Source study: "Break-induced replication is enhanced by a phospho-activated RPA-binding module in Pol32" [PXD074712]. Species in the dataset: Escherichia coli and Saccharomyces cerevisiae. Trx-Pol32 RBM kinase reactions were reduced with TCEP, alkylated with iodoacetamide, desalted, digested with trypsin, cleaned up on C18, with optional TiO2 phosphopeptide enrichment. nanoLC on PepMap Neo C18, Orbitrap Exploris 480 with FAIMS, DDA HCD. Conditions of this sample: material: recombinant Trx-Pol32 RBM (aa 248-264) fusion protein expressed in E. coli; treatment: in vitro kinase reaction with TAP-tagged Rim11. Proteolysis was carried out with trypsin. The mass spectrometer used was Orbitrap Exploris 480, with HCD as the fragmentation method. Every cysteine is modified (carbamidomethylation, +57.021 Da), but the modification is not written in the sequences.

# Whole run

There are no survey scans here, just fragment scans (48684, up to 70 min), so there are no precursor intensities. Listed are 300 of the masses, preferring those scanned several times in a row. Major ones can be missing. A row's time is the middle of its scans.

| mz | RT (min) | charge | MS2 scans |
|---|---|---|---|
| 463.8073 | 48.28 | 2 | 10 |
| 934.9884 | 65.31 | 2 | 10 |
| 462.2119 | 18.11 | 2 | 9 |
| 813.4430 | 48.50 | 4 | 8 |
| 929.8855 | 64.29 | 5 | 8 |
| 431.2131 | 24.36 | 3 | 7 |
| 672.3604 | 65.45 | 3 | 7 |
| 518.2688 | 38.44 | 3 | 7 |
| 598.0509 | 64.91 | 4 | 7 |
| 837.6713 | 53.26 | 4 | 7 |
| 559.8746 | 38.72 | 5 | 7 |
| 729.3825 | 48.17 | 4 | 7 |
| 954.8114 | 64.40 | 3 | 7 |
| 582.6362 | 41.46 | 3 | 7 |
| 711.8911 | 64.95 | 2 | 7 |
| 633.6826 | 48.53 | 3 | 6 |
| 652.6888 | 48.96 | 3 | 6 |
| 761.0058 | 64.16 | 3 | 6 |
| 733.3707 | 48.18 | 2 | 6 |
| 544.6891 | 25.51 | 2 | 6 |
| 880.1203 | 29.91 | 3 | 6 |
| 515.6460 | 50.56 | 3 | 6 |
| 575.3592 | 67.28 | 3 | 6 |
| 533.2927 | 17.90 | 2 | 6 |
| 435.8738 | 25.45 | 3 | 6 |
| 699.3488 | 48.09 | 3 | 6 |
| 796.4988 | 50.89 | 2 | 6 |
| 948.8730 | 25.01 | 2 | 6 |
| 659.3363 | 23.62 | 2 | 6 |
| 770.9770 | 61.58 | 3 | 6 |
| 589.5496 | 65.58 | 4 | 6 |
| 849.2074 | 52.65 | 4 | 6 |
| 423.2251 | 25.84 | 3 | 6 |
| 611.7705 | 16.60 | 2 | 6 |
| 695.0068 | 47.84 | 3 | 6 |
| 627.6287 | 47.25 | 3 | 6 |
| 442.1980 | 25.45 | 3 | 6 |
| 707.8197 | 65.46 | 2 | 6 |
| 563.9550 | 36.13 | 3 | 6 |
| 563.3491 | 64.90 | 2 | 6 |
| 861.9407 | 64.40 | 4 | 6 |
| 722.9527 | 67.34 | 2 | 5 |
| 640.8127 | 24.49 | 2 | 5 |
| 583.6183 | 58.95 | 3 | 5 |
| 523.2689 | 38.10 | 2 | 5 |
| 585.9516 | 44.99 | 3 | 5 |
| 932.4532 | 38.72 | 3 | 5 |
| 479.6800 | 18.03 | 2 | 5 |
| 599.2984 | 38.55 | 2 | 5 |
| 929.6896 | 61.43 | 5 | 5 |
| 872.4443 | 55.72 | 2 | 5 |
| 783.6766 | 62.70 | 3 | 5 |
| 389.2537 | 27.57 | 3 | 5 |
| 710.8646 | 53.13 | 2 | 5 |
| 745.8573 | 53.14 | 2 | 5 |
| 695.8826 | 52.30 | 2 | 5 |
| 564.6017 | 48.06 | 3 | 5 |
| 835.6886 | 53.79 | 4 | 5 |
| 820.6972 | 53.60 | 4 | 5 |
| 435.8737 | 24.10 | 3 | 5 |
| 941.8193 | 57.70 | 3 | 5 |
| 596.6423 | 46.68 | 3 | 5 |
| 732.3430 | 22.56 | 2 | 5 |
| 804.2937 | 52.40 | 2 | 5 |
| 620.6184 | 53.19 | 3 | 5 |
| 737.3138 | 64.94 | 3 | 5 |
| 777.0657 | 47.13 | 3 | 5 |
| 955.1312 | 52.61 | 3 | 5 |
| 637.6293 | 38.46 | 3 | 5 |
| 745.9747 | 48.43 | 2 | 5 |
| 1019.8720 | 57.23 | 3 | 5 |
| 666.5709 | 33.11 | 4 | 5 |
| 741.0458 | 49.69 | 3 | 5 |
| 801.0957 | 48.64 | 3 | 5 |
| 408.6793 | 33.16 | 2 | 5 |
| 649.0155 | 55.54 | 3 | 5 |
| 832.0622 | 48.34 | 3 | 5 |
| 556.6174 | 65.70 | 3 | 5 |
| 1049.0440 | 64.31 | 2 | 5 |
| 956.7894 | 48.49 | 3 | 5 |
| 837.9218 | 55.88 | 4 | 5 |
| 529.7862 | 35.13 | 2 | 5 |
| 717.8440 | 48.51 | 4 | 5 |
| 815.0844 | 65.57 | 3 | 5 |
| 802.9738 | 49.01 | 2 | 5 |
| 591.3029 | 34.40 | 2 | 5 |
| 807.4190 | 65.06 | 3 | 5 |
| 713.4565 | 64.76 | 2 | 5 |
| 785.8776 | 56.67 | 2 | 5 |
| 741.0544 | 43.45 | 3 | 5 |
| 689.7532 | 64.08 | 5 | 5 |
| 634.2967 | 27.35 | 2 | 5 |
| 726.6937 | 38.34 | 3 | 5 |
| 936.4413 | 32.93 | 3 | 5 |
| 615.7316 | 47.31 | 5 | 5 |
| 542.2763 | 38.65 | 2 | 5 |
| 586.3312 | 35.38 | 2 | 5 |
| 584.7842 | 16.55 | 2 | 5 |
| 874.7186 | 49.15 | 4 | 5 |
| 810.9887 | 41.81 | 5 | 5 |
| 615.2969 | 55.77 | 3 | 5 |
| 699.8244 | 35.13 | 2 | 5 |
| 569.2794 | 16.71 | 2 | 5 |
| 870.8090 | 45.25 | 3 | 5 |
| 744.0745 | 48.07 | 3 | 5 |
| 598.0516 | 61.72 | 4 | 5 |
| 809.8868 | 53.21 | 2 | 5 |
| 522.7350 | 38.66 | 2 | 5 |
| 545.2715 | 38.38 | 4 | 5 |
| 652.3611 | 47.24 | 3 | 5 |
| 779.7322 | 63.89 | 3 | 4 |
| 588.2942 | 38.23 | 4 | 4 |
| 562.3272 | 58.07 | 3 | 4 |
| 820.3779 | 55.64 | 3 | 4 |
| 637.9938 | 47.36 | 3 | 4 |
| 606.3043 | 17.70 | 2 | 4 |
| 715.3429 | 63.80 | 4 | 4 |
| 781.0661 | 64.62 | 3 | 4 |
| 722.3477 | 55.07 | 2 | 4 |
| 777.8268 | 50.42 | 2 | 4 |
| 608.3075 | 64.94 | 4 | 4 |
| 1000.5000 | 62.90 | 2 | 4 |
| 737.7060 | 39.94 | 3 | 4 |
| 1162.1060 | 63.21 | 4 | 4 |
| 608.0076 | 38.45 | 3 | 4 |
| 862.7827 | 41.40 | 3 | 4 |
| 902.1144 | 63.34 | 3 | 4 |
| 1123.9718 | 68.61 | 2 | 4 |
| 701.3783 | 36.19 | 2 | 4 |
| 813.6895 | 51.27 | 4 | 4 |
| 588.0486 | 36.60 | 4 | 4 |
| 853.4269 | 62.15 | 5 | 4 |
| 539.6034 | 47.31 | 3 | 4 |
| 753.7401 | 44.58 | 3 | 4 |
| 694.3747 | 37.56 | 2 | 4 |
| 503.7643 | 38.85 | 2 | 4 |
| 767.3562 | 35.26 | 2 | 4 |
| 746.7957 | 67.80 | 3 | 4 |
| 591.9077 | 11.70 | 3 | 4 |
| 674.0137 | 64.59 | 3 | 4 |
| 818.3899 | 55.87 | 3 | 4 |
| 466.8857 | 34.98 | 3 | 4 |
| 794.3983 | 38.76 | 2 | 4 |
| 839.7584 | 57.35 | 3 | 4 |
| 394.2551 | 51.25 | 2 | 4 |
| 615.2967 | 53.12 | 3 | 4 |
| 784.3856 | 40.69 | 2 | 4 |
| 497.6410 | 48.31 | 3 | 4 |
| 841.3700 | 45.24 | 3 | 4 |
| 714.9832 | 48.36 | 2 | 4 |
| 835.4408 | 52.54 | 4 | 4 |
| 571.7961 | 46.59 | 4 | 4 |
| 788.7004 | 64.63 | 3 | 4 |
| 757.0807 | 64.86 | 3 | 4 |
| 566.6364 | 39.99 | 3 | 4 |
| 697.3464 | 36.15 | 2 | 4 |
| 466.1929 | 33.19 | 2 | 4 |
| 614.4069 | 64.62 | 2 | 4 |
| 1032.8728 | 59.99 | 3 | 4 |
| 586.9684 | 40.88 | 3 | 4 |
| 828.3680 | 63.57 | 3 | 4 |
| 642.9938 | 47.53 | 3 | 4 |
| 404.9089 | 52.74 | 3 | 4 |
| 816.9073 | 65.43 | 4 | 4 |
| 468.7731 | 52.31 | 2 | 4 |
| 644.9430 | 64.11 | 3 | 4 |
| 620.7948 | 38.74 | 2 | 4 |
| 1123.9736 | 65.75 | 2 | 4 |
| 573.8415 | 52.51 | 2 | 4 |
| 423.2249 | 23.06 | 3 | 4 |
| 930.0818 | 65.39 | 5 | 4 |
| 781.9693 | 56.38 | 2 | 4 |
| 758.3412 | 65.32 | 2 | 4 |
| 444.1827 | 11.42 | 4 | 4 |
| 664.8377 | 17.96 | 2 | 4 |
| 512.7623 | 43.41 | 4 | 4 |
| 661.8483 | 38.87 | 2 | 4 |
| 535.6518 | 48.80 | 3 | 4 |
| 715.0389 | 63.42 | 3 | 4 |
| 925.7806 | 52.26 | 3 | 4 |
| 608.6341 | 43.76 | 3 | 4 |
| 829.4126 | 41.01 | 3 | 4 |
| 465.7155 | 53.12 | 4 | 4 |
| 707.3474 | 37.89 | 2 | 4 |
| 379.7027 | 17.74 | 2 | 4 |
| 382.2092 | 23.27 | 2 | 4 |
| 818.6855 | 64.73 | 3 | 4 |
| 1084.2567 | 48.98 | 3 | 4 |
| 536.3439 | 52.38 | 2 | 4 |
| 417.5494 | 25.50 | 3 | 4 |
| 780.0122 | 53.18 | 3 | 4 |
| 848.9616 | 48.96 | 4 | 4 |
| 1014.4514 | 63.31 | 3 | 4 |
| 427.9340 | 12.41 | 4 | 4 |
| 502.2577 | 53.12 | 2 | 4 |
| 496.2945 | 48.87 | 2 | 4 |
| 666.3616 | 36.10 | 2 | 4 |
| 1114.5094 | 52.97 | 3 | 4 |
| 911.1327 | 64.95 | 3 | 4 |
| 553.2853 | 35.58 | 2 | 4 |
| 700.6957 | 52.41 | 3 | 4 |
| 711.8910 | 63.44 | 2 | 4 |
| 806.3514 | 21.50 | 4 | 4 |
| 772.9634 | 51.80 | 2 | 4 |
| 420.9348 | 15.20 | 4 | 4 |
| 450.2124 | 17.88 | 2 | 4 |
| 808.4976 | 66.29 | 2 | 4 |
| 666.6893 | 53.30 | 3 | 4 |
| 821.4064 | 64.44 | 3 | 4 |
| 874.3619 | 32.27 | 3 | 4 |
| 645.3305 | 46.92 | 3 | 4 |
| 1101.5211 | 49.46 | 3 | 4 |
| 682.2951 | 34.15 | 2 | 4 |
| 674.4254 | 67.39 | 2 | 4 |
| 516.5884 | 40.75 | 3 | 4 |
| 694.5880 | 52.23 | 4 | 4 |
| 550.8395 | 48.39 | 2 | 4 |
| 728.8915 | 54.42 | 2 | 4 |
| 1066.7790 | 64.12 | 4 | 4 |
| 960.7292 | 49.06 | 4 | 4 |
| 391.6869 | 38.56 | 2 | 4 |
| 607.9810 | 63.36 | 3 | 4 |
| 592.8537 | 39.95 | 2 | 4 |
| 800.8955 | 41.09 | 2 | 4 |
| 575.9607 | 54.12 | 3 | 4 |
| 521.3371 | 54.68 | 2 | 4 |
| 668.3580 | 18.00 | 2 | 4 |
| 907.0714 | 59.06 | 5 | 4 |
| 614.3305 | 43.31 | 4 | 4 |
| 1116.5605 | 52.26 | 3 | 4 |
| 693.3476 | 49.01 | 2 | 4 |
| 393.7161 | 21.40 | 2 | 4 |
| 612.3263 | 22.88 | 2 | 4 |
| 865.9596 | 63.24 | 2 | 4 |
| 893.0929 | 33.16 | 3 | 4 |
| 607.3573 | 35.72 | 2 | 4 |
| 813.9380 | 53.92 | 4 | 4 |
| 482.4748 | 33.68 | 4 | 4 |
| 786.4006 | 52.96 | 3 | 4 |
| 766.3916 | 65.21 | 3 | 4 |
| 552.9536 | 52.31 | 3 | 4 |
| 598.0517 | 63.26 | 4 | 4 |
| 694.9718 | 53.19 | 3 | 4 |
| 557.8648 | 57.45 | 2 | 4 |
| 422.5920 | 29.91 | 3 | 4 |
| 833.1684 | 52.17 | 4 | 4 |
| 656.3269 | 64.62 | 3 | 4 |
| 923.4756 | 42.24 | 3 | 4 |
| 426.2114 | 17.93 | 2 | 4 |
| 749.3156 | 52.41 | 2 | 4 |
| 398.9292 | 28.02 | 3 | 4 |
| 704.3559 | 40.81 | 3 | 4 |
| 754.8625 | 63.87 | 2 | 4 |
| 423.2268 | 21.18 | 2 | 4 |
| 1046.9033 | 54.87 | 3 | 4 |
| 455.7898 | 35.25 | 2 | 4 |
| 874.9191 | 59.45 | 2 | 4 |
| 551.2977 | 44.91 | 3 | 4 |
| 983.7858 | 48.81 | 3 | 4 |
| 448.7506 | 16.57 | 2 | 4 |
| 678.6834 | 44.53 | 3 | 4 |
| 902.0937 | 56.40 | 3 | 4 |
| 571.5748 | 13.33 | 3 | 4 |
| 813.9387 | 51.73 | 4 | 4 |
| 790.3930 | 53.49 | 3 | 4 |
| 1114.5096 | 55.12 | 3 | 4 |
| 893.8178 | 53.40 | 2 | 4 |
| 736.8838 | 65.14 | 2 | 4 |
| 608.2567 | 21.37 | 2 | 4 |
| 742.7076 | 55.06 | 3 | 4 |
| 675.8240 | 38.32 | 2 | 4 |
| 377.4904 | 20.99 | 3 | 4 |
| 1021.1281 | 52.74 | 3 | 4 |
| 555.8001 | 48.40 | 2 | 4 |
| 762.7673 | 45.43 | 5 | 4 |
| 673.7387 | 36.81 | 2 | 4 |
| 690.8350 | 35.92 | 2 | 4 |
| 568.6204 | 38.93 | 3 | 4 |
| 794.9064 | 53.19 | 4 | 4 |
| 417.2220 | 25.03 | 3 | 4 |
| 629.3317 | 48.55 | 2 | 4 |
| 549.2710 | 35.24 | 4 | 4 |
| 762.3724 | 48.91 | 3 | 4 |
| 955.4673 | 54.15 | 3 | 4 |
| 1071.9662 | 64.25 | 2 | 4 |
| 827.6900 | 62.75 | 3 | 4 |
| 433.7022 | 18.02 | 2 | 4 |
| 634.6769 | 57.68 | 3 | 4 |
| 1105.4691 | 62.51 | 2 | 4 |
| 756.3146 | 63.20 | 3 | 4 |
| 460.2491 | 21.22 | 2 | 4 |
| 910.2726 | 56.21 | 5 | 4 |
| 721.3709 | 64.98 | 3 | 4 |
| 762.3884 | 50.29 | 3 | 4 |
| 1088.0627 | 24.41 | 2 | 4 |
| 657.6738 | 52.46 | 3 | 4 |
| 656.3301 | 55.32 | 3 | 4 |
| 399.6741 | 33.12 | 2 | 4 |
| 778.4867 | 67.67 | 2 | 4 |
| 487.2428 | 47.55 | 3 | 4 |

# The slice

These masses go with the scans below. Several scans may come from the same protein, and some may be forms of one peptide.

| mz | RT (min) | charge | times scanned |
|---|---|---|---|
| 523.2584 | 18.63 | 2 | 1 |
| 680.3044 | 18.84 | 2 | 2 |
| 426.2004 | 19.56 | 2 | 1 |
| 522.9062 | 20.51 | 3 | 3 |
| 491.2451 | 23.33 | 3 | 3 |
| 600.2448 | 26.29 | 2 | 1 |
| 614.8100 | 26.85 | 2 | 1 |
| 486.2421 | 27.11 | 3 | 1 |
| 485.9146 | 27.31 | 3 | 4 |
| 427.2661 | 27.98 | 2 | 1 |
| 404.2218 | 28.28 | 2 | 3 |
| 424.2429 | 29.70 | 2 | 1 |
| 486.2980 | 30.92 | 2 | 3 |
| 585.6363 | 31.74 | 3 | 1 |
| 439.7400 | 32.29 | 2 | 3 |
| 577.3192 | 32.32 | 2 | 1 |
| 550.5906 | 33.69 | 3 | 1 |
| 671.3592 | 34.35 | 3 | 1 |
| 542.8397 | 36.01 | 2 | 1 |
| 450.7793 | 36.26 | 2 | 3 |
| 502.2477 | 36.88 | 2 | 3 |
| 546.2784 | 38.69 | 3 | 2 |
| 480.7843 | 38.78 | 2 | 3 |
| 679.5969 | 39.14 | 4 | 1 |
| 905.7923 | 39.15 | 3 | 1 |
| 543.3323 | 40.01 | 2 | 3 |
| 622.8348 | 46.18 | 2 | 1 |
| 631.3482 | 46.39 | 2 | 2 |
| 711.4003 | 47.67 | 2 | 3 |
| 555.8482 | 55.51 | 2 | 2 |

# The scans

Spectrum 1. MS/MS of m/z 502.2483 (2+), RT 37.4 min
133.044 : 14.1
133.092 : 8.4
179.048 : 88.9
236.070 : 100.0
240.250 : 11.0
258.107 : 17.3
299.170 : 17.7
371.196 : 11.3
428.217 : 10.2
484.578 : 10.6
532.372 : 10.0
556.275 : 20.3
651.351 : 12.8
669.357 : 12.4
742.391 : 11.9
Assignment: QEIGQIVGC (0.99)
Source protein: cAMP-activated global transcriptional regulator CRP (crp, P0ACK0)
Ion assignments:
mz,ion
133.044,imm. C(cam)
179.048,y1
236.070,y2
258.107,b2
299.170,int IGQ
371.196,b3
428.217,b4
556.275,b5
651.351,b6-H2O
669.357,b6

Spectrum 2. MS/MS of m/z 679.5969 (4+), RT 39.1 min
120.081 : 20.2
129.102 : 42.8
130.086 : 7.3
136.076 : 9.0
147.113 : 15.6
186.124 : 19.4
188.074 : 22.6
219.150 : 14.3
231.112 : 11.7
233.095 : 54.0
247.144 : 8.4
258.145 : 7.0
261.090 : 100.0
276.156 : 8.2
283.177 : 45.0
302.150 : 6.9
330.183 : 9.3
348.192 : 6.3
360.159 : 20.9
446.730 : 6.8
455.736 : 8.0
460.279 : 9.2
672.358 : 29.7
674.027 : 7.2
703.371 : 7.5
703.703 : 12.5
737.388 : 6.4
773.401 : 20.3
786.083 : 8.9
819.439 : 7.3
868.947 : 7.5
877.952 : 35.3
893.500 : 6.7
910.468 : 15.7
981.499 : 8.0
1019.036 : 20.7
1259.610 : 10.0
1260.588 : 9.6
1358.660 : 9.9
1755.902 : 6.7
Assignment: MEVFTAPGKPTVVVDYAHTPDALEK (0.99)
Source protein: UDP-N-acetylmuramoyl-L-alanyl-D-glutamate--2,6-diaminopimelate ligase (murE, P22188)
Ion assignments:
mz,ion
120.081,imm. F
129.102,y1-H2O
130.086,y1-NH3
136.076,imm. Y
147.113,y1
186.124,int GK
219.150,int VF-CO
233.095,a2
247.144,int VF
258.145,y2-H2O
261.090,b2
276.156,y2
283.177,int PGK
330.183,int VFT-H2O
348.192,int VFT
360.159,b3
446.730,y8-H2O^2
455.736,y8^2
460.279,y4
672.358,y6
703.371,y20^3
703.703,y20^3 M+1
773.401,y7
786.083,y22^3
868.947,y16-H2O^2
877.952,y16^2
910.468,y8
981.499,y9
1019.036,y19^2
1358.660,y12

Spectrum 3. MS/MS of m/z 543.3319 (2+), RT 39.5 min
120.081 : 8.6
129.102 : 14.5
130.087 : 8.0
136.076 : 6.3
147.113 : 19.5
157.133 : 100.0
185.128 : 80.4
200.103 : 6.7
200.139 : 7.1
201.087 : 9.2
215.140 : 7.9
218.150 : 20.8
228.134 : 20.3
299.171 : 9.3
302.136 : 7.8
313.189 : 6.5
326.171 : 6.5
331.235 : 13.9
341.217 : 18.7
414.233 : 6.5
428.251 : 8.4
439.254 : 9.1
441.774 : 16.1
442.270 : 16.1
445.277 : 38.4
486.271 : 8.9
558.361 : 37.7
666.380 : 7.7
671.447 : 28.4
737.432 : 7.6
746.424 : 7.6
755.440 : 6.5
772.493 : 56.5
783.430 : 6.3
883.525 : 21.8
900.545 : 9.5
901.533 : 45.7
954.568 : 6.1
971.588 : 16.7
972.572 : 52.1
Assignment: IAQ[Deamidated]TLLNLAK (0.98)
Source protein: cAMP-activated global transcriptional regulator CRP (crp, P0ACK0)
Ion assignments:
mz,ion
129.102,y1-H2O
130.087,y1-NH3
147.113,y1
157.133,a2
185.128,b2
200.139,y2-H2O
201.087,int AQ[Deamidated]
215.140,int TL
218.150,y2
228.134,int LN
299.171,int NLA
302.136,int AQ[Deamidated]T
331.235,y3
341.217,int LLN
428.251,y4-NH3
442.270,y8-H2O^2
445.277,y4
558.361,y5
671.447,y6
772.493,y7
883.525,y8-H2O
901.533,y8
954.568,y9-H2O
972.572,y9

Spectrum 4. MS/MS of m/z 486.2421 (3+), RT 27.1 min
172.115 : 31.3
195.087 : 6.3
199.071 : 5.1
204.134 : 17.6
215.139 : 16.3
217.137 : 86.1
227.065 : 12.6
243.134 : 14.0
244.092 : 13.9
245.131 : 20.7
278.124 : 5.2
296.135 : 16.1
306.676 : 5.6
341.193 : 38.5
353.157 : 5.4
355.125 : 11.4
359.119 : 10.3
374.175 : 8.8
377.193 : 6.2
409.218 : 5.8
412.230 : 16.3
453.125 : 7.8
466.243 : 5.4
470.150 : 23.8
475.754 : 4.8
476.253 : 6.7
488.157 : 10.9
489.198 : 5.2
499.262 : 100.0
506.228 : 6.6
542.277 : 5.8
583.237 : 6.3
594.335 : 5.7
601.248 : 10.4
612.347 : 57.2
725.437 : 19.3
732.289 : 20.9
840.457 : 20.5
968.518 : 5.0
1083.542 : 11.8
Assignment: MLEDQN[Deamidated]LISAHGK (0.99)
Source protein: cAMP-activated global transcriptional regulator CRP (crp, P0ACK0)
Ion assignments:
mz,ion
195.087,int HG
204.134,y2
215.139,int LE-CO
217.137,a2
243.134,int LE
244.092,int DQ
245.131,b2
278.124,int SAH-H2O
296.135,int SAH
306.676,y6^2
341.193,y3
353.157,int SAHG
359.119,int DQN[Deamidated]
374.175,b3
409.218,int ISAH
412.230,y4
475.754,y9-H2O^2
476.253,y9-NH3^2
489.198,b4
499.262,y5
542.277,y10^2
594.335,y6-H2O
612.347,y6
725.437,y7
732.289,b6
840.457,y8
968.518,y9
1083.542,y10

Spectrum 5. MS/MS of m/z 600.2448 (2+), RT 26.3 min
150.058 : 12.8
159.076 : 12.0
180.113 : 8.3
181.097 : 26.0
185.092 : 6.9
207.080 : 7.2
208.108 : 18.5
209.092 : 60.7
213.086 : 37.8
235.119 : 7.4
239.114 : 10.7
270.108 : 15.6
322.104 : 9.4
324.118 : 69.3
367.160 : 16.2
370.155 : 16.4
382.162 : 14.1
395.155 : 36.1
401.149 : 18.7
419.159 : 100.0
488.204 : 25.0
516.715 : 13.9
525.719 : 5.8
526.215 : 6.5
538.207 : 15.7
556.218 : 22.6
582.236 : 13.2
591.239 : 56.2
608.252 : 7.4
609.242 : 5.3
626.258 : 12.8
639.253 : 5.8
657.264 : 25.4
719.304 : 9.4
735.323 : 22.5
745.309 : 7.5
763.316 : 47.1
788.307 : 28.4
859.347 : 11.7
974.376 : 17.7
Assignment: QPDAMTHPDGM (0.99)
Source protein: cAMP-activated global transcriptional regulator CRP (crp, P0ACK0)
Ion assignments:
mz,ion
150.058,y1
185.092,int PD-CO
207.080,y2
208.108,b2-H2O
209.092,b2-NH3
213.086,int PD
235.119,int HP
239.114,int TH
270.108,int PDG
322.104,y3
324.118,b3-NH3
370.155,int MTH
382.162,b7-H2O^2
395.155,b4-NH3
401.149,y4-H2O
419.159,y4
488.204,b9-H2O^2
516.715,b10-H2O^2
525.719,b10^2
538.207,y5-H2O
556.218,y5
591.239,precursor-H2O^2
626.258,b6-H2O
639.253,y6-H2O
657.264,y6
763.316,b7-H2O
788.307,y7
859.347,y8
974.376,y9

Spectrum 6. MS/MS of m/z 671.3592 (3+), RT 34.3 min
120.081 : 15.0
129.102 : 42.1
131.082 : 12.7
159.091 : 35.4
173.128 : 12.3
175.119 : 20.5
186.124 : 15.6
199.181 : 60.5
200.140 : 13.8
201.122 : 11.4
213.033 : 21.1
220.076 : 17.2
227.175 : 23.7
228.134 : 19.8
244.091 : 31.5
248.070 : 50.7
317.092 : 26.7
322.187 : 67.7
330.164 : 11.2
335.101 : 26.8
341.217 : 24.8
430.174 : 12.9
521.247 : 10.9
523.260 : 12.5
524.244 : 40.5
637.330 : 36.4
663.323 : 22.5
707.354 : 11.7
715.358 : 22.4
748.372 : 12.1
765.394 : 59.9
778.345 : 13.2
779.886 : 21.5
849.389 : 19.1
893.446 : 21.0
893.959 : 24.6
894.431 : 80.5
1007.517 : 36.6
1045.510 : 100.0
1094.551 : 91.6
Assignment: LLNLEQAGKPVADAASMQR (0.99)
Source protein: Outer membrane protein assembly factor BamC (bamC, P0A903)
Ion assignments:
mz,ion
175.119,y1
199.181,a2
227.175,b2
341.217,b3
521.247,y4
523.260,y10^2
663.323,y6
715.358,y14^2
778.345,y7
779.886,y15^2
849.389,y8
893.446,y17^2
1045.510,y10

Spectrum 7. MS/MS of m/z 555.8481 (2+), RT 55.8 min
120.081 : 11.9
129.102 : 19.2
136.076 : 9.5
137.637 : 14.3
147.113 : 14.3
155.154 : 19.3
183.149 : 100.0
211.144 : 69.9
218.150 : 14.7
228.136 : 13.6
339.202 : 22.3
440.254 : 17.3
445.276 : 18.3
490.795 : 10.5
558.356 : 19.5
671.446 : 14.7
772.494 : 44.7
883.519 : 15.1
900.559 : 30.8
Relative to scan 3, this peptide measures about 25.03 Da heavier. The peaks in common include that scan's y1, y2, y4, y5, y6 and y7.
Assignment: [Delta:H(2)C(2)]-IAQTLLNLAK (0.85)
Source protein: cAMP-activated global transcriptional regulator CRP (crp, P0ACK0)
Ion assignments:
mz,ion
129.102,y1-H2O
147.113,y1
183.149,a2
211.144,b2
218.150,y2
228.136,int LN
339.202,b3
440.254,b4
445.276,y4
558.356,y5
671.446,y6
772.494,y7
883.519,y8-NH3
900.559,y8

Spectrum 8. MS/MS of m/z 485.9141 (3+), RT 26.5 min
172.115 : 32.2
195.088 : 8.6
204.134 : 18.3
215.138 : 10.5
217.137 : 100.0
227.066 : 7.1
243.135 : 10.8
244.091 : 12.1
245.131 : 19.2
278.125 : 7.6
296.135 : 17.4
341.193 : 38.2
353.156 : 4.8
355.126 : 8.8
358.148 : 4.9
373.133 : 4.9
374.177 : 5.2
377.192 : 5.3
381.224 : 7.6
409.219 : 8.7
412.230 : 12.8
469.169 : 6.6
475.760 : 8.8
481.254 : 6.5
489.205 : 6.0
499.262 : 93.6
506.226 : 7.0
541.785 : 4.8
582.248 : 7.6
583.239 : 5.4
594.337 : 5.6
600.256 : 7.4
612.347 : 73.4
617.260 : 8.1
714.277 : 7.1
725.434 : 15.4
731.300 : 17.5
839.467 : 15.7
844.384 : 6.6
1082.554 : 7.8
Against scan 4, the neutral mass is about 0.98 Da lighter. Recurring here: that scan's b3, b4, y2, y3, y4, y5, y6 and y7. Moved by the same mass, divided by the ion's charge: scan 4's b6 to 731.300, y8 to 839.467, y10 to 1082.554, y10^2 to 541.785.
Assignment: MLEDQNLISAHGK (0.99)
Source protein: cAMP-activated global transcriptional regulator CRP (crp, P0ACK0)
Ion assignments:
mz,ion
195.088,int HG
204.134,y2
215.138,int LE-CO
217.137,a2
243.135,int LE
244.091,int DQ
245.131,b2
278.125,int SAH-H2O
296.135,int SAH
341.193,y3
353.156,int SAHG
355.126,int EDQ-H2O
373.133,int EDQ
374.177,b3
409.219,int ISAH
412.230,y4
475.760,y9-NH3^2
481.254,y5-H2O
489.205,b4
499.262,y5
541.785,y10^2
594.337,y6-H2O
612.347,y6
617.260,b5
714.277,b6-NH3
725.434,y7
731.300,b6
839.467,y8
844.384,b7
1082.554,y10

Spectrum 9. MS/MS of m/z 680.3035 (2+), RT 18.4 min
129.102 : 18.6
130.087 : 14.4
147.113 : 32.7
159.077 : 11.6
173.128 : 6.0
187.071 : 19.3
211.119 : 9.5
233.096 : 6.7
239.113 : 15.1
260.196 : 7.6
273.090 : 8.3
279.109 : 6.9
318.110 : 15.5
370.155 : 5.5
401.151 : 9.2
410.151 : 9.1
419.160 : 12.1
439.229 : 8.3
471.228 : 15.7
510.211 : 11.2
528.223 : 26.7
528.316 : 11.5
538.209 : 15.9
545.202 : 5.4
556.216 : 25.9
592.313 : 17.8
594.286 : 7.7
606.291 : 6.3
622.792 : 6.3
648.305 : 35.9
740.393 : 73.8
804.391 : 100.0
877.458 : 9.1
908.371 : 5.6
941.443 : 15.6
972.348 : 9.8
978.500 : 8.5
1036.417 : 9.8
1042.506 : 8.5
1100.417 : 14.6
Assignment: DAMTHPDGM[Oxidation]QIK (0.99)
Source protein: cAMP-activated global transcriptional regulator CRP (crp, P0ACK0)
Ion assignments:
mz,ion
129.102,y1-H2O
130.087,y1-NH3
147.113,y1
159.077,a2
187.071,b2
211.119,int TH-CO
233.096,int MT
239.113,int TH
260.196,y2
318.110,b3
370.155,int MTH
401.151,b4-H2O
419.160,b4
439.229,y8-CH4SO^2
471.228,y8^2
528.223,a5
528.316,y5-CH4SO
538.209,b5-H2O
545.202,int PDGM[Oxidation]Q
556.216,b5
592.313,y5
622.792,y11^2
648.305,precursor-CH4SO^2
740.393,y7-CH4SO
804.391,y7
941.443,y8
972.348,b9
978.500,y9-CH4SO
1036.417,b10-CH4SO
1042.506,y9
1100.417,b10

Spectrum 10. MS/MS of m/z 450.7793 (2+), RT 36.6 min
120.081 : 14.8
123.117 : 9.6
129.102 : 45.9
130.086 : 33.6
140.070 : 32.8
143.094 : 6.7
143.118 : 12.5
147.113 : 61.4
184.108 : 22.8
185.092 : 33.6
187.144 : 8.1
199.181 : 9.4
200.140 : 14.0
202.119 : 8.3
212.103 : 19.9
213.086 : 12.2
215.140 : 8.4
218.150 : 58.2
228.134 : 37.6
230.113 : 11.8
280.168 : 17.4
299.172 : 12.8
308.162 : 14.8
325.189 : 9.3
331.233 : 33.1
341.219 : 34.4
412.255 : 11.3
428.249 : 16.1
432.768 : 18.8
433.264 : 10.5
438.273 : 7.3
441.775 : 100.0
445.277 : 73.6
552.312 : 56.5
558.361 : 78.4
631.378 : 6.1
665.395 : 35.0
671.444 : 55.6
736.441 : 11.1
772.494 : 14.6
Against scan 3, the neutral mass is about 185.11 Da lighter. Shared peaks include that scan's y1, y2, y3, y4, y5, y6 and y7.
Assignment: QTLLNLAK (0.99)
Source protein: cAMP-activated global transcriptional regulator CRP (crp, P0ACK0)
Ion assignments:
mz,ion
129.102,y1-H2O
130.086,y1-NH3
147.113,y1
187.144,int TL-CO
200.140,y2-H2O
202.119,a2
212.103,b2-H2O
213.086,b2-NH3
215.140,int TL
218.150,y2
228.134,int LN
230.113,b2
299.172,int NLA
325.189,b3-H2O
331.233,y3
341.219,int LLN
412.255,int LNLA
428.249,y4-NH3
438.273,b4-H2O
441.775,precursor-H2O^2
445.277,y4
552.312,b5-H2O
558.361,y5
665.395,b6-H2O
671.444,y6
736.441,b7-H2O
772.494,y7

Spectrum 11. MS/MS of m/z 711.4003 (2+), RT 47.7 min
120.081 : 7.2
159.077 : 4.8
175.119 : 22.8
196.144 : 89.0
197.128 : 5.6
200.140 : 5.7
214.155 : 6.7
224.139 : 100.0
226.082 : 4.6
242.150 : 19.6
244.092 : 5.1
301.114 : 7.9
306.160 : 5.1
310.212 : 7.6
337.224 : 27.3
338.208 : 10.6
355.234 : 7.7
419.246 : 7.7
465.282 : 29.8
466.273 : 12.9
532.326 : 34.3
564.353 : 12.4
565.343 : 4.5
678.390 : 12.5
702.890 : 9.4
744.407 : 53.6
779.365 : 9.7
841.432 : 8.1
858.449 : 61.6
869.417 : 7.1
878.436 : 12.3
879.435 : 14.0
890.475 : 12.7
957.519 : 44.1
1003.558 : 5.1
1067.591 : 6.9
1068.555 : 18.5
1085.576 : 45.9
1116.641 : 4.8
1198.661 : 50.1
Assignment: unknown

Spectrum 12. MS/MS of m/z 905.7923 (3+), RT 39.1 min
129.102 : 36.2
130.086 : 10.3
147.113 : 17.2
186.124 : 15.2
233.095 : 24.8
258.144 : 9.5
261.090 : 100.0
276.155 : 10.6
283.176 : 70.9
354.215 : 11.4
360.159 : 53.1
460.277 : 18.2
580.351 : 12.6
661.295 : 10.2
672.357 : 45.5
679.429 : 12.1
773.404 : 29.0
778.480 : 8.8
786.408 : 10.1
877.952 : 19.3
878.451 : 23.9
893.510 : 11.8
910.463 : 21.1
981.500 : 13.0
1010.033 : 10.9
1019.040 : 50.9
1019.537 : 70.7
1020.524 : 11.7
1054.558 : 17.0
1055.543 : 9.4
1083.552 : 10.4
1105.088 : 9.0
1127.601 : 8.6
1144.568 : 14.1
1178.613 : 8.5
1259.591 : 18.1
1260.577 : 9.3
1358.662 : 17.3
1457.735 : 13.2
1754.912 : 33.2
Same neutral mass as scan 2, in a different charge state and at about the same time. Shared peaks include that scan's y4, y6, y7, y8, y9, y12, y16^2 and y19^2.
Assignment: MEVFTAPGKPTVVVDYAHTPDALEK (0.99)
Source protein: UDP-N-acetylmuramoyl-L-alanyl-D-glutamate--2,6-diaminopimelate ligase (murE, P22188)
Ion assignments:
mz,ion
129.102,y1-H2O
130.086,y1-NH3
147.113,y1
186.124,int GK
233.095,a2
258.144,y2-H2O
261.090,b2
276.155,y2
283.176,int PGK
354.215,int APGK
360.159,b3
460.277,y4
661.295,b6-H2O
672.357,y6
773.404,y7
786.408,b15^2
877.952,y16^2
878.451,y16^2 M+1
910.463,y8
981.500,y9
1010.033,y19-H2O^2
1019.040,y19^2
1019.537,y19^2 M+1
1054.558,y20^2
1105.088,y21^2
1144.568,y10
1178.613,y22^2
1259.591,y11
1358.662,y12
1457.735,y13
1754.912,y16

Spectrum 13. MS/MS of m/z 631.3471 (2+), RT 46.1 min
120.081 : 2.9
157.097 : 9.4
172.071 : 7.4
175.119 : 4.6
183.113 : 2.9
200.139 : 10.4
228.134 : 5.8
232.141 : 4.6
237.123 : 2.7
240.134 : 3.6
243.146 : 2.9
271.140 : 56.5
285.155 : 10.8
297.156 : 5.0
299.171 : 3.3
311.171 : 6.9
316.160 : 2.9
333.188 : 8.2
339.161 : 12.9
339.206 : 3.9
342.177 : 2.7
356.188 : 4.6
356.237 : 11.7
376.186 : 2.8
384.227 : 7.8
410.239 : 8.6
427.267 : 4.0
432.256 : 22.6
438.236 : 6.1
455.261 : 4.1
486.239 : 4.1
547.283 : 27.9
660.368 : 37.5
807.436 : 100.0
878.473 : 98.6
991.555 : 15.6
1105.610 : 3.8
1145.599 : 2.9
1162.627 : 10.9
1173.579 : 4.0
Assignment: VGNLAFLDVTGR (0.99)
Source protein: cAMP-activated global transcriptional regulator CRP (crp, P0ACK0)
Ion assignments:
mz,ion
120.081,imm. F
157.097,b2
172.071,int GN
175.119,y1
200.139,int NL-CO
228.134,int NL
232.141,y2
243.146,a3
271.140,b3
285.155,int GNL
299.171,int NLA
316.160,y3-NH3
333.188,y3
376.186,int FLD
384.227,b4
427.267,a5
432.256,y4
438.236,b5-NH3
455.261,b5
547.283,y5
660.368,y6
807.436,y7
878.473,y8
991.555,y9
1145.599,y11-NH3
1162.627,y11

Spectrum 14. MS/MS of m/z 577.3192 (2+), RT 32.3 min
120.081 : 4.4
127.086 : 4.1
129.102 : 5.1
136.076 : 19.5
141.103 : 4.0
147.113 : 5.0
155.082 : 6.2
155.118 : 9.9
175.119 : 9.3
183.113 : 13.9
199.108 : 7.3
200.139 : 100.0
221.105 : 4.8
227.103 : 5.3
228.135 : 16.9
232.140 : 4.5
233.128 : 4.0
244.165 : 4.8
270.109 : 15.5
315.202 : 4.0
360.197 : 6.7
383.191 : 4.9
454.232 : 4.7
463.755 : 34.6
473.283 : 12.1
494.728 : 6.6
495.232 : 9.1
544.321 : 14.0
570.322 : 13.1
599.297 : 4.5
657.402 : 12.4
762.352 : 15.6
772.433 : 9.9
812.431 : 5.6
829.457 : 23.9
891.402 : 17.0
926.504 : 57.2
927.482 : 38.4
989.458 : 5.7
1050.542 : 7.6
Assignment: NLPGDLAIQGR (0.99)
Source protein: Fatty acid metabolism regulator protein (fadR, P0A8V8)
Ion assignments:
mz,ion
127.086,int PG-CO
155.082,int PG
175.119,y1
200.139,a2
228.135,b2
232.140,y2
270.109,int PGD
360.197,y3
383.191,int LPGD
454.232,int PGDLA
463.755,y9^2
473.283,y4
544.321,y5
657.402,y6
772.433,y7
812.431,y8-NH3
829.457,y8
926.504,y9

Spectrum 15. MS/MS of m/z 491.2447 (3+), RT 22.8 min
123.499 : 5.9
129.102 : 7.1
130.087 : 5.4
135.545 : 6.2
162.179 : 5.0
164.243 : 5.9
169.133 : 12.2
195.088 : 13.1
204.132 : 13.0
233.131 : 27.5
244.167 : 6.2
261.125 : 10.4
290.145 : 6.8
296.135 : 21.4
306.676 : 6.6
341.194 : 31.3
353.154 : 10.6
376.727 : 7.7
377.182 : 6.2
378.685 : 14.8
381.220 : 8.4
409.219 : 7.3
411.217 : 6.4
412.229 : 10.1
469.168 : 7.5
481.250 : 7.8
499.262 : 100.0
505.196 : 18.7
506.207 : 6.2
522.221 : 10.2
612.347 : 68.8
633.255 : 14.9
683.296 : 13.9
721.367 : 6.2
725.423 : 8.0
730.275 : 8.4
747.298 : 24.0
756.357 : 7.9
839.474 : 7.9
Compared with scan 8, the neutral mass is about 15.99 Da heavier. The peaks in common include that scan's y2, y3, y4, y5, y6, y7 and y8. Moved by the same mass: that scan's b2 to 261.125, b4 to 505.196, b5 to 633.255, b6 to 747.298.
Assignment: M[Oxidation]LEDQNLISAHGK (0.99)
Source protein: cAMP-activated global transcriptional regulator CRP (crp, P0ACK0)
Ion assignments:
mz,ion
129.102,y1-H2O
130.087,y1-NH3
195.088,int HG
204.132,y2
233.131,a2
261.125,b2
296.135,int SAH
306.676,y6^2
341.194,y3
353.154,int SAHG
409.219,int ISAH
412.229,y4
481.250,y5-H2O
499.262,y5
505.196,b4
612.347,y6
633.255,b5
683.296,b6-CH4SO
725.423,y7
730.275,b6-NH3
747.298,b6
839.474,y8

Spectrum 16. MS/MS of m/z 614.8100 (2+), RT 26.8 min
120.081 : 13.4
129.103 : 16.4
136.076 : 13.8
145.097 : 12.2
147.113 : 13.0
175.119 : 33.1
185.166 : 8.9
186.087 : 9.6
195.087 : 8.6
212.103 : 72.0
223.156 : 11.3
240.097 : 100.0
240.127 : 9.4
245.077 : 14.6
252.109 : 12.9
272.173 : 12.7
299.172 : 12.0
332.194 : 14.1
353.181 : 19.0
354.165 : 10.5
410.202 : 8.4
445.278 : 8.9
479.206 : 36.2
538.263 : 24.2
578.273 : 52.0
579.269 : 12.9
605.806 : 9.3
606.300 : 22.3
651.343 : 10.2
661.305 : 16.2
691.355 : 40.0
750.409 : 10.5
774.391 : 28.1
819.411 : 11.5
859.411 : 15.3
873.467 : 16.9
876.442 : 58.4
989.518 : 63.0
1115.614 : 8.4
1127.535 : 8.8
Assignment: QE[Dehydrated]IGQIVGCSR (0.90)
Source protein: cAMP-activated global transcriptional regulator CRP (crp, P0ACK0)
Ion assignments:
mz,ion
175.119,y1
186.087,int GQ
212.103,a2
240.097,b2
299.172,int IGQ
353.181,b3
410.202,b4
479.206,y4
538.263,b5
578.273,y5
605.806,precursor-H2O^2
606.300,precursor-NH3^2
651.343,b6
691.355,y6
750.409,b7
819.411,y7
859.411,y8-NH3
876.442,y8
989.518,y9

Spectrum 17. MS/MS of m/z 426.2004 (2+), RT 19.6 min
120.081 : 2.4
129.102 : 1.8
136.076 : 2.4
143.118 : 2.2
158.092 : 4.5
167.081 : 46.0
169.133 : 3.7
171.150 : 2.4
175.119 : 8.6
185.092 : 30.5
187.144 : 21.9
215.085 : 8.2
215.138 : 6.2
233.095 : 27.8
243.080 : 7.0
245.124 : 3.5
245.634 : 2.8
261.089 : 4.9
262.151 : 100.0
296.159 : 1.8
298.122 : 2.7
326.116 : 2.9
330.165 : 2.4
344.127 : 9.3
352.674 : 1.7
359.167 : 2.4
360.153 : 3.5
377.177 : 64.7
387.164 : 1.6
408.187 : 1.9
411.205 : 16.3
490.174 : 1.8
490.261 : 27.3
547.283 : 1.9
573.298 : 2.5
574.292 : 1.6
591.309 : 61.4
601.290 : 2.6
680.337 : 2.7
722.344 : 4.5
Assignment: EMTLDSR (0.99)
Source protein: UDP-N-acetylmuramoyl-L-alanyl-D-glutamate--2,6-diaminopimelate ligase (murE, P22188)
Ion assignments:
mz,ion
158.092,y1-NH3
175.119,y1
187.144,int TL-CO
215.138,int TL
233.095,a2
243.080,b2-H2O
245.124,y2-NH3
245.634,y4^2
261.089,b2
262.151,y2
296.159,y5^2
330.165,int TLD
344.127,b3-H2O
352.674,y6-H2O^2
359.167,y3-H2O
360.153,y3-NH3
377.177,y3
490.261,y4
573.298,y5-H2O
591.309,y5
722.344,y6

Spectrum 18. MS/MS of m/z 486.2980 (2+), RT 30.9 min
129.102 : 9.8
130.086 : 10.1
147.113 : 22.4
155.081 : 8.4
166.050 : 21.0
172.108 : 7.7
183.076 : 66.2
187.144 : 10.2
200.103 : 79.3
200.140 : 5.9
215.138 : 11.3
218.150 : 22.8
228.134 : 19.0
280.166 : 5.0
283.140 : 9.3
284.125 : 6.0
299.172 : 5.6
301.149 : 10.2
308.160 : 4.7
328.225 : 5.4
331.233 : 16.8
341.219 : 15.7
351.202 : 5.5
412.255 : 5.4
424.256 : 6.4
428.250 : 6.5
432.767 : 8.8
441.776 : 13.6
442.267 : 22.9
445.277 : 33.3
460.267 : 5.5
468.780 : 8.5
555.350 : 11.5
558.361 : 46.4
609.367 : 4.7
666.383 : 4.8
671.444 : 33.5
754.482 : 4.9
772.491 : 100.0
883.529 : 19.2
Relative to scan 10, the neutral mass is about 71.04 Da heavier. Recurring here: that scan's y1, y2, y3, y4, y5, y6 and y7. Moved by the same mass: that scan's b2 to 301.149 (b3 here).
Assignment: AQTLLNLAK (0.99)
Source protein: cAMP-activated global transcriptional regulator CRP (crp, P0ACK0)
Ion assignments:
mz,ion
129.102,y1-H2O
130.086,y1-NH3
147.113,y1
172.108,a2
183.076,b2-NH3
187.144,int TL-CO
200.103,b2
200.140,y2-H2O
215.138,int TL
218.150,y2
228.134,int LN
283.140,b3-H2O
284.125,b3-NH3
299.172,int NLA
301.149,b3
328.225,int TLL
331.233,y3
341.219,int LLN
412.255,int LNLA
428.250,y4-NH3
441.776,y8-H2O^2
442.267,y8-NH3^2
445.277,y4
558.361,y5
671.444,y6
754.482,y7-H2O
772.491,y7
883.529,y8-NH3

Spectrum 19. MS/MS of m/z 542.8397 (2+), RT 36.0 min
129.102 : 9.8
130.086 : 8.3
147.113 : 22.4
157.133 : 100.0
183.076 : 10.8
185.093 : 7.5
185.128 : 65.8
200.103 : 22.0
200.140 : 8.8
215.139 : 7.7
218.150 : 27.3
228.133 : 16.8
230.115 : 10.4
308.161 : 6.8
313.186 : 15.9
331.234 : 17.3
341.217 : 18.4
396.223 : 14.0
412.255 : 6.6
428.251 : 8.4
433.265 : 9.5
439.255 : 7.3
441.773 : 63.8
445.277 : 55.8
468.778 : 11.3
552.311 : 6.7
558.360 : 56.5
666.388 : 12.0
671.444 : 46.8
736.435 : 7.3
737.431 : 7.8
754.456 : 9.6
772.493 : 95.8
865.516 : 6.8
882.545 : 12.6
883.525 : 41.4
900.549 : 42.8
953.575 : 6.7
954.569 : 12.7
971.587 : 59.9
Compared with scan 3, this peptide measures about 0.98 Da lighter. Recurring here: that scan's b2, y1, y2, y3, y4, y5, y6 and y7. Moved by the same mass: that scan's y8 to 900.549, y9 to 971.587.
Assignment: IAQTLLNLAK (0.99)
Source protein: cAMP-activated global transcriptional regulator CRP (crp, P0ACK0)
Ion assignments:
mz,ion
129.102,y1-H2O
130.086,y1-NH3
147.113,y1
157.133,a2
185.128,b2
200.103,int AQ
200.140,y2-H2O
215.139,int TL
218.150,y2
228.133,int LN
230.115,int QT
313.186,b3
331.234,y3
341.217,int LLN
396.223,b4-H2O
412.255,int LNLA
428.251,y4-NH3
441.773,y8-H2O^2
445.277,y4
558.360,y5
671.444,y6
736.435,b7-H2O
772.493,y7
882.545,y8-H2O
883.525,y8-NH3
900.549,y8
953.575,y9-H2O
954.569,y9-NH3
971.587,y9

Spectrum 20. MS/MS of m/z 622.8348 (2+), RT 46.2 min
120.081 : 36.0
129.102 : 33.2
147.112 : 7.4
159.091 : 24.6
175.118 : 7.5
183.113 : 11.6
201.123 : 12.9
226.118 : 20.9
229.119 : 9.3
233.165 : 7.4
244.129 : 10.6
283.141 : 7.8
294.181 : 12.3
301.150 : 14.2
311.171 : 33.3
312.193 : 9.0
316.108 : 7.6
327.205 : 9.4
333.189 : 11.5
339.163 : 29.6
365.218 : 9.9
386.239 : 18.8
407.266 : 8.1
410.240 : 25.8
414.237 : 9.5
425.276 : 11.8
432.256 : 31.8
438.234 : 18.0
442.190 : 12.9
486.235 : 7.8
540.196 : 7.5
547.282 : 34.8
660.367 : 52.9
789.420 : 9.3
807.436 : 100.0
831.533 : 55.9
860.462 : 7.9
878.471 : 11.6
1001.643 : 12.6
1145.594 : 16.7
Against scan 13, this peptide measures about 17.02 Da lighter. Recurring here: scan 13's y1, y3, y4, y5, y6, y7 and y8. Shifted by that mass: that scan's b5 to 438.234, y11 to 1145.594.
Assignment: VGN[Ammonia-loss]LAFLDVTGR (0.70)
Source protein: cAMP-activated global transcriptional regulator CRP (crp, P0ACK0), if the peptide is right
Ion assignments:
mz,ion
120.081,imm. F
129.102,a2
175.118,y1
183.113,int VT-H2O
201.123,int VT
226.118,a3
229.119,int LD
333.189,y3
410.240,a5
432.256,y4
438.234,b5
547.282,y5
660.367,y6
789.420,y7-H2O
807.436,y7
860.462,y8-H2O
878.471,y8
1145.594,y11

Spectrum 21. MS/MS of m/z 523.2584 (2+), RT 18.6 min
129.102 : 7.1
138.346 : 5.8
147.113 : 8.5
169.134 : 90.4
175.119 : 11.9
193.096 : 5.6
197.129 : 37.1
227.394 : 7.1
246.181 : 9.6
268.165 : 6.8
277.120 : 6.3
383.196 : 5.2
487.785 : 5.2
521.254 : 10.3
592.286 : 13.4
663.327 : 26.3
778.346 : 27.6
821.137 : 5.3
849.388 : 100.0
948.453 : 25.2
Compared with scan 6, the neutral mass is about 966.55 Da lighter. The peaks in common include scan 6's y1, y4, y6, y7 and y8.
Assignment: PVADAASMQR (0.99)
Source protein: Outer membrane protein assembly factor BamC (bamC, P0A903)
Ion assignments:
mz,ion
169.134,a2
175.119,y1
197.129,b2
268.165,b3
383.196,b4
521.254,y4
592.286,y5
663.327,y6
778.346,y7
849.388,y8
948.453,y9

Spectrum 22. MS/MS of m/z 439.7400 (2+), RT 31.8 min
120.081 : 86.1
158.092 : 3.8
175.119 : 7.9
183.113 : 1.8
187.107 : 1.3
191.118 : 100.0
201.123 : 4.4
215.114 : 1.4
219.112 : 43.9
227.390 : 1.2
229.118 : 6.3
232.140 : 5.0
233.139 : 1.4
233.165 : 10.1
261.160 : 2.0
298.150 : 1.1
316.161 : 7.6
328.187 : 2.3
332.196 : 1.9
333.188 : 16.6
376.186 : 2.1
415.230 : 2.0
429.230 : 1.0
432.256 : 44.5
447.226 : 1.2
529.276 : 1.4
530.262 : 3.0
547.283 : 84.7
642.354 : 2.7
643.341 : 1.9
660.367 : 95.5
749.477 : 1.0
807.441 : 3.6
Compared with scan 13, the neutral mass is about 383.21 Da lighter. Shared peaks include that scan's y1, y2, y3, y4, y5, y6 and y7.
Assignment: AFLDVTGR (0.99)
Source protein: cAMP-activated global transcriptional regulator CRP (crp, P0ACK0)
Ion assignments:
mz,ion
120.081,imm. F
158.092,y1-NH3
175.119,y1
183.113,int VT-H2O
191.118,a2
201.123,int VT
215.114,y2-NH3
219.112,b2
229.118,int LD
232.140,y2
233.165,int FL-CO
261.160,int FL
316.161,y3-NH3
328.187,int LDV
332.196,b3
333.188,y3
376.186,int FLD
415.230,y4-NH3
432.256,y4
447.226,b4
529.276,y5-H2O
547.283,y5
642.354,y6-H2O
643.341,y6-NH3
660.367,y6
807.441,y7

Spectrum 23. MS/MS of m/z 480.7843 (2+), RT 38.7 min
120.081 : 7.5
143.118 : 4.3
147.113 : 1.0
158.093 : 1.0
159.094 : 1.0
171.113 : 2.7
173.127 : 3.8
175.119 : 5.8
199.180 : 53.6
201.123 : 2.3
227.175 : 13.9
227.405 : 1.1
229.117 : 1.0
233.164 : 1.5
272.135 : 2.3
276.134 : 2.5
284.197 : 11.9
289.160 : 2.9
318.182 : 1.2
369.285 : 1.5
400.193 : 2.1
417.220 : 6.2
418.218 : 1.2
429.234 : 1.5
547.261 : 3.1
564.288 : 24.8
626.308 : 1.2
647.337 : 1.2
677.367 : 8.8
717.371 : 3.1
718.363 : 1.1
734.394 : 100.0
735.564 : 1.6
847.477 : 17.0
Assignment: LLGLFQNR (0.99)
Source protein: NADH-quinone oxidoreductase subunit H (nuoH, P0AFD5)
Ion assignments:
mz,ion
120.081,imm. F
143.118,int LG-CO
158.093,y1-NH3
171.113,int LG
175.119,y1
199.180,a2
227.175,b2
272.135,y2-NH3
276.134,int FQ
284.197,b3
289.160,y2
318.182,int GLF
400.193,y3-NH3
417.220,y3
547.261,y4-NH3
564.288,y4
677.367,y5
717.371,y6-NH3
734.394,y6
847.477,y7

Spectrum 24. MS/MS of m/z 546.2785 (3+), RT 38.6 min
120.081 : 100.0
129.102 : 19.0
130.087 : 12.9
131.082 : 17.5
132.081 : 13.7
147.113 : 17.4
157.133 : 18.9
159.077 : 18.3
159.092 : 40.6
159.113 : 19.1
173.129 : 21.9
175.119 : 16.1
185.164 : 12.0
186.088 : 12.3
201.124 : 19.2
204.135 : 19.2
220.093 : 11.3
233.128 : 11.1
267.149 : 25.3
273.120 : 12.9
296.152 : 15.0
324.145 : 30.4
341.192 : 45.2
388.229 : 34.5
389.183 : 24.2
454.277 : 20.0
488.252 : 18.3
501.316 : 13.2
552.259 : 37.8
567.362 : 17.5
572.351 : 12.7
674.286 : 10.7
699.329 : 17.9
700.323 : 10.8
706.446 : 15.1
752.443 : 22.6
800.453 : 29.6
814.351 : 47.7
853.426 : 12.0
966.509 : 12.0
Assignment: HWIDFDAGQLIHGK (0.99)
Source protein: Altronate dehydratase (uxaA, P42604)
Ion assignments:
mz,ion
120.081,imm. F
129.102,y1-H2O
130.087,y1-NH3
147.113,y1
159.092,imm. W
186.088,int GQ
204.135,y2
296.152,a2
324.145,b2
341.192,y3
454.277,y4
552.259,b4
567.362,y5
699.329,b5
752.443,y7
814.351,b6

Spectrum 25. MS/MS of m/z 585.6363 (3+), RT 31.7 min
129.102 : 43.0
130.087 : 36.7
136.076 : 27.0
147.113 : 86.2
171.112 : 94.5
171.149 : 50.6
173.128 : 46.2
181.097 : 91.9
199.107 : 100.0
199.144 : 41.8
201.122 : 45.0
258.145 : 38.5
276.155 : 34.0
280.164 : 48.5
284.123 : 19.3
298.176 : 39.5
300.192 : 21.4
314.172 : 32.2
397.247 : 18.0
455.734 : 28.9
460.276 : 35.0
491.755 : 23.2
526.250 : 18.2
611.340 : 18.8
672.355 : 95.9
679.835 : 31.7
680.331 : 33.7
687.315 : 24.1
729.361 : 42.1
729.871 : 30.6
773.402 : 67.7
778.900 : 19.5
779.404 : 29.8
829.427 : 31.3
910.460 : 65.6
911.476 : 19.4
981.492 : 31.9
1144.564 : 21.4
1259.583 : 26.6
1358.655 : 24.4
Against scan 12, the neutral mass is about 960.47 Da lighter. The peaks in common include scan 12's y4, y6, y7, y8, y9, y10, y11 and y12.
Assignment: PTVVVDYAHTPDALEK (0.99)
Source protein: UDP-N-acetylmuramoyl-L-alanyl-D-glutamate--2,6-diaminopimelate ligase (murE, P22188)
Ion assignments:
mz,ion
129.102,y1-H2O
130.087,y1-NH3
136.076,imm. Y
147.113,y1
171.112,a2
171.149,int VV-CO
173.128,int TV-CO
181.097,b2-H2O
199.107,b2
199.144,int VV
201.122,int TV
258.145,y2-H2O
276.155,y2
280.164,b3-H2O
284.123,int PDA
298.176,b3
300.192,int TVV
314.172,int VVD
397.247,b4
455.734,y8^2
460.276,y4
491.755,b9^2
526.250,int PDALE
611.340,b6
672.355,y6
679.835,y12^2
680.331,y12^2 M+1
729.361,y13^2
773.402,y7
778.900,y14^2
779.404,y14^2 M+1
829.427,y15^2
910.460,y8
981.492,y9
1144.564,y10
1259.583,y11
1358.655,y12

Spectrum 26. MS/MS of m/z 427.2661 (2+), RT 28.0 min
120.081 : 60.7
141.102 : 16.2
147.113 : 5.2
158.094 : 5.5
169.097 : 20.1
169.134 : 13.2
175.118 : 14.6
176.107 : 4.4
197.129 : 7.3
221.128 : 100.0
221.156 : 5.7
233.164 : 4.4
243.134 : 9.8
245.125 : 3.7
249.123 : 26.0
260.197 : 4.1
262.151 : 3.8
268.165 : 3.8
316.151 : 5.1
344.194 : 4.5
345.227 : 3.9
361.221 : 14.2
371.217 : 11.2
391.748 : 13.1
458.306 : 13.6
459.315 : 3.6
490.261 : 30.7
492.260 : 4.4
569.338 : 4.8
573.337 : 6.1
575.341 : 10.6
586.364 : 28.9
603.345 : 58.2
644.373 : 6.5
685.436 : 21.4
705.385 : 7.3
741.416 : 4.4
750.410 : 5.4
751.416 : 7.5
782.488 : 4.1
Assignment: APVQLLGR (0.99)
Source protein: Protein ApaG (apaG, P62674)
Ion assignments:
mz,ion
141.102,a2
158.094,y1-NH3
169.097,b2
175.118,y1
268.165,b3
345.227,y3
391.748,y7^2
458.306,y4
569.338,y5-NH3
586.364,y5
685.436,y6
782.488,y7

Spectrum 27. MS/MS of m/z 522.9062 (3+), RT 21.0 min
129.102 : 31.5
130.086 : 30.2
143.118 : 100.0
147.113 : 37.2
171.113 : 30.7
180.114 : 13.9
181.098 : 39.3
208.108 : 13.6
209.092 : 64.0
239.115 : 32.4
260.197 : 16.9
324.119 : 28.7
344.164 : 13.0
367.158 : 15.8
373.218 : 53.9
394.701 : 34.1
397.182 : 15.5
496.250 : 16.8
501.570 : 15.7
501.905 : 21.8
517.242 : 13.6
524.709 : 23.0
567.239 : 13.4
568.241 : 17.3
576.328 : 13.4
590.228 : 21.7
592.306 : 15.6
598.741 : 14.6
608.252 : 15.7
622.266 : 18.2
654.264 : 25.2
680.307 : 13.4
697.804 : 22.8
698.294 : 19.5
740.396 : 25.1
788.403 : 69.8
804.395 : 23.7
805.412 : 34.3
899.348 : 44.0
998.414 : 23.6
Assignment: QPDAM[Oxidation]T[Dehydrated]HPDGMQIK (0.30); or QPD[Dehydrated]AM[Oxidation]THPDGMQIK (0.05)
The site of the modification is ambiguous.
Source protein: cAMP-activated global transcriptional regulator CRP (crp, P0ACK0), if the peptide is right
Ion assignments, assuming the first:
mz,ion
129.102,y1-H2O
130.086,y1-NH3
147.113,y1
208.108,b2-H2O
209.092,b2-NH3
260.197,y2
324.119,b3-NH3
394.701,y7^2
524.709,b10^2
576.328,y5
590.228,b11^2
654.264,b12^2
788.403,y7

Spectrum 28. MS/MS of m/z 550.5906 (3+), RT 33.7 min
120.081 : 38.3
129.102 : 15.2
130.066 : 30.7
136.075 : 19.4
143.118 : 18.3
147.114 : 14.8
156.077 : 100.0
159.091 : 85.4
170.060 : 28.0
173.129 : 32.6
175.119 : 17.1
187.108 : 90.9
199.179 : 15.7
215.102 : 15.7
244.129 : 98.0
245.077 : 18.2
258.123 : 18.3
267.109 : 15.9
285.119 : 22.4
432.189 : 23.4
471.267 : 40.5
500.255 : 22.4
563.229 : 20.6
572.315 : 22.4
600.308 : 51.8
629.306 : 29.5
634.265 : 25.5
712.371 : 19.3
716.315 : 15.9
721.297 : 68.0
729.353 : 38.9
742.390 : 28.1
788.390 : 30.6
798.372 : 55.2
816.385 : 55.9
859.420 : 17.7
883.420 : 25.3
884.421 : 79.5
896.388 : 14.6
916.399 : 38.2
Assignment: RISNEESISAMFEH (0.99)
Source protein: Ribose-phosphate pyrophosphokinase (prs, P0A719)
Ion assignments:
mz,ion
120.081,imm. F
156.077,y1
267.109,y2-H2O
285.119,y2
432.189,y3
471.267,b4
563.229,y4
572.315,a5
600.308,b5
634.265,y5
721.297,y6
729.353,b6
788.390,a7
798.372,b7-H2O
816.385,b7

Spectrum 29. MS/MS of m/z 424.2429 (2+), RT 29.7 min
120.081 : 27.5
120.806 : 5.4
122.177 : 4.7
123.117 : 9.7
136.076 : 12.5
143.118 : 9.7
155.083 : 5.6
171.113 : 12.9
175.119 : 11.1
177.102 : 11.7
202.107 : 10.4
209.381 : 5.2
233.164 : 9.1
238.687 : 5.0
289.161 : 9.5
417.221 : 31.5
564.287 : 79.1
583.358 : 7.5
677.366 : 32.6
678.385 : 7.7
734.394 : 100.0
Compared with scan 23, the neutral mass is about 113.08 Da lighter. Recurring here: that scan's y1, y2, y3, y4, y5 and y6. Shifted by that mass: that scan's b3 to 171.113 (b2 here).
Assignment: LGLFQNR (0.99)
Source protein: NADH-quinone oxidoreductase subunit H (nuoH, P0AFD5)
Ion assignments:
mz,ion
120.081,imm. F
143.118,a2
171.113,b2
175.119,y1
289.161,y2
417.221,y3
564.287,y4
677.366,y5
734.394,y6

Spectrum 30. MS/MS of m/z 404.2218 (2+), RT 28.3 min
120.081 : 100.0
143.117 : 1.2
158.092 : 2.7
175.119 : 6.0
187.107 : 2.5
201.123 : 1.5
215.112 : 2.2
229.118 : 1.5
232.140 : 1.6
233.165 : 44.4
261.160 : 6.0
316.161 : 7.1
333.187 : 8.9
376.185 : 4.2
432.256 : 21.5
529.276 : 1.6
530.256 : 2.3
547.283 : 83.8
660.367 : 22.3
Relative to scan 22, the neutral mass is about 71.04 Da lighter. Recurring here: scan 22's y1, y2, y3, y4, y5 and y6. Moved by the same mass: that scan's b3 to 261.160 (b2 here), b4 to 376.185 (b3 here).
Assignment: FLDVTGR (0.99)
Source protein: cAMP-activated global transcriptional regulator CRP (crp, P0ACK0)
Ion assignments:
mz,ion
120.081,imm. F
158.092,y1-NH3
175.119,y1
201.123,int VT
215.112,y2-NH3
229.118,int LD
232.140,y2
233.165,a2
261.160,b2
316.161,y3-NH3
333.187,y3
376.185,b3
432.256,y4
529.276,y5-H2O
530.256,y5-NH3
547.283,y5
660.367,y6

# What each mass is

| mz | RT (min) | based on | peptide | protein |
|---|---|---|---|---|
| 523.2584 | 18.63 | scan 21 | PVADAASMQR | bamC |
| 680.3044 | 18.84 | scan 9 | DAMTHPDGM[Oxidation]QIK | crp |
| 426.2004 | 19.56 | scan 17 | EMTLDSR | murE |
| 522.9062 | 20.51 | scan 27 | QPDAM[Oxidation]T[Dehydrated]HPDGMQIK (only a guess) | crp, if the peptide is right |
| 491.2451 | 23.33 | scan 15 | M[Oxidation]LEDQNLISAHGK | crp |
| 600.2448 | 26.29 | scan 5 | QPDAMTHPDGM | crp |
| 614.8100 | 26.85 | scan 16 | QE[Dehydrated]IGQIVGCSR | crp |
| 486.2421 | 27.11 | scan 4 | MLEDQN[Deamidated]LISAHGK | crp |
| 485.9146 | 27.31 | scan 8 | MLEDQNLISAHGK | crp |
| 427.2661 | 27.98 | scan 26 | APVQLLGR | apaG |
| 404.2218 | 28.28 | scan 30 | FLDVTGR | crp |
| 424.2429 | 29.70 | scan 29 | LGLFQNR | nuoH |
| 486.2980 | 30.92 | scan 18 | AQTLLNLAK | crp |
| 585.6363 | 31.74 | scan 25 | PTVVVDYAHTPDALEK | murE |
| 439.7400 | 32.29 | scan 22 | AFLDVTGR | crp |
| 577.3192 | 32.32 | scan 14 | NLPGDLAIQGR | fadR |
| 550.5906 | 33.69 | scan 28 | RISNEESISAMFEH | prs |
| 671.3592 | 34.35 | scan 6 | LLNLEQAGKPVADAASMQR | bamC |
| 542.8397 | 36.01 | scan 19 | IAQTLLNLAK | crp |
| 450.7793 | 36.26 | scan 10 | QTLLNLAK | crp |
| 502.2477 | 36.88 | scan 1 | QEIGQIVGC | crp |
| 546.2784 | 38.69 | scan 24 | HWIDFDAGQLIHGK | uxaA |
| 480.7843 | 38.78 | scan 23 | LLGLFQNR | nuoH |
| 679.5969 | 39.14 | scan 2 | MEVFTAPGKPTVVVDYAHTPDALEK | murE |
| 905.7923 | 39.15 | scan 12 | MEVFTAPGKPTVVVDYAHTPDALEK | murE |
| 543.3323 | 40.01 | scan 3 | IAQ[Deamidated]TLLNLAK | crp |
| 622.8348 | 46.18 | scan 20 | VGN[Ammonia-loss]LAFLDVTGR (uncertain) | crp, if the peptide is right |
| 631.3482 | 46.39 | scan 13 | VGNLAFLDVTGR | crp |
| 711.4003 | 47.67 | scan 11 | unlabelled | - |
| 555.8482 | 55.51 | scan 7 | [Delta:H(2)C(2)]-IAQTLLNLAK | crp |

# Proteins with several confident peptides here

- Scans 1, 3, 4, 5, 7, 8, 9, 10, 13, 15, 16, 18, 19, 22 and 30: 11 peptides of cAMP-activated global transcriptional regulator CRP (crp, P0ACK0). These scans cover residues 132-167, 171-181 and 190-202 of its 210 residues. Scans 20 and 27 may belong here too.
- Scans 2, 12, 17 and 25: 3 peptides of UDP-N-acetylmuramoyl-L-alanyl-D-glutamate--2,6-diaminopimelate ligase (murE, P22188). These scans cover residues 24-30 and 343-367 of its 495 residues.
- Scans 6 and 21: 2 peptides of Outer membrane protein assembly factor BamC (bamC, P0A903). These scans cover residues 178-196 of its 344 residues.
- Scans 23 and 29: 2 peptides of NADH-quinone oxidoreductase subunit H (nuoH, P0AFD5). These scans cover residues 39-46 of its 325 residues.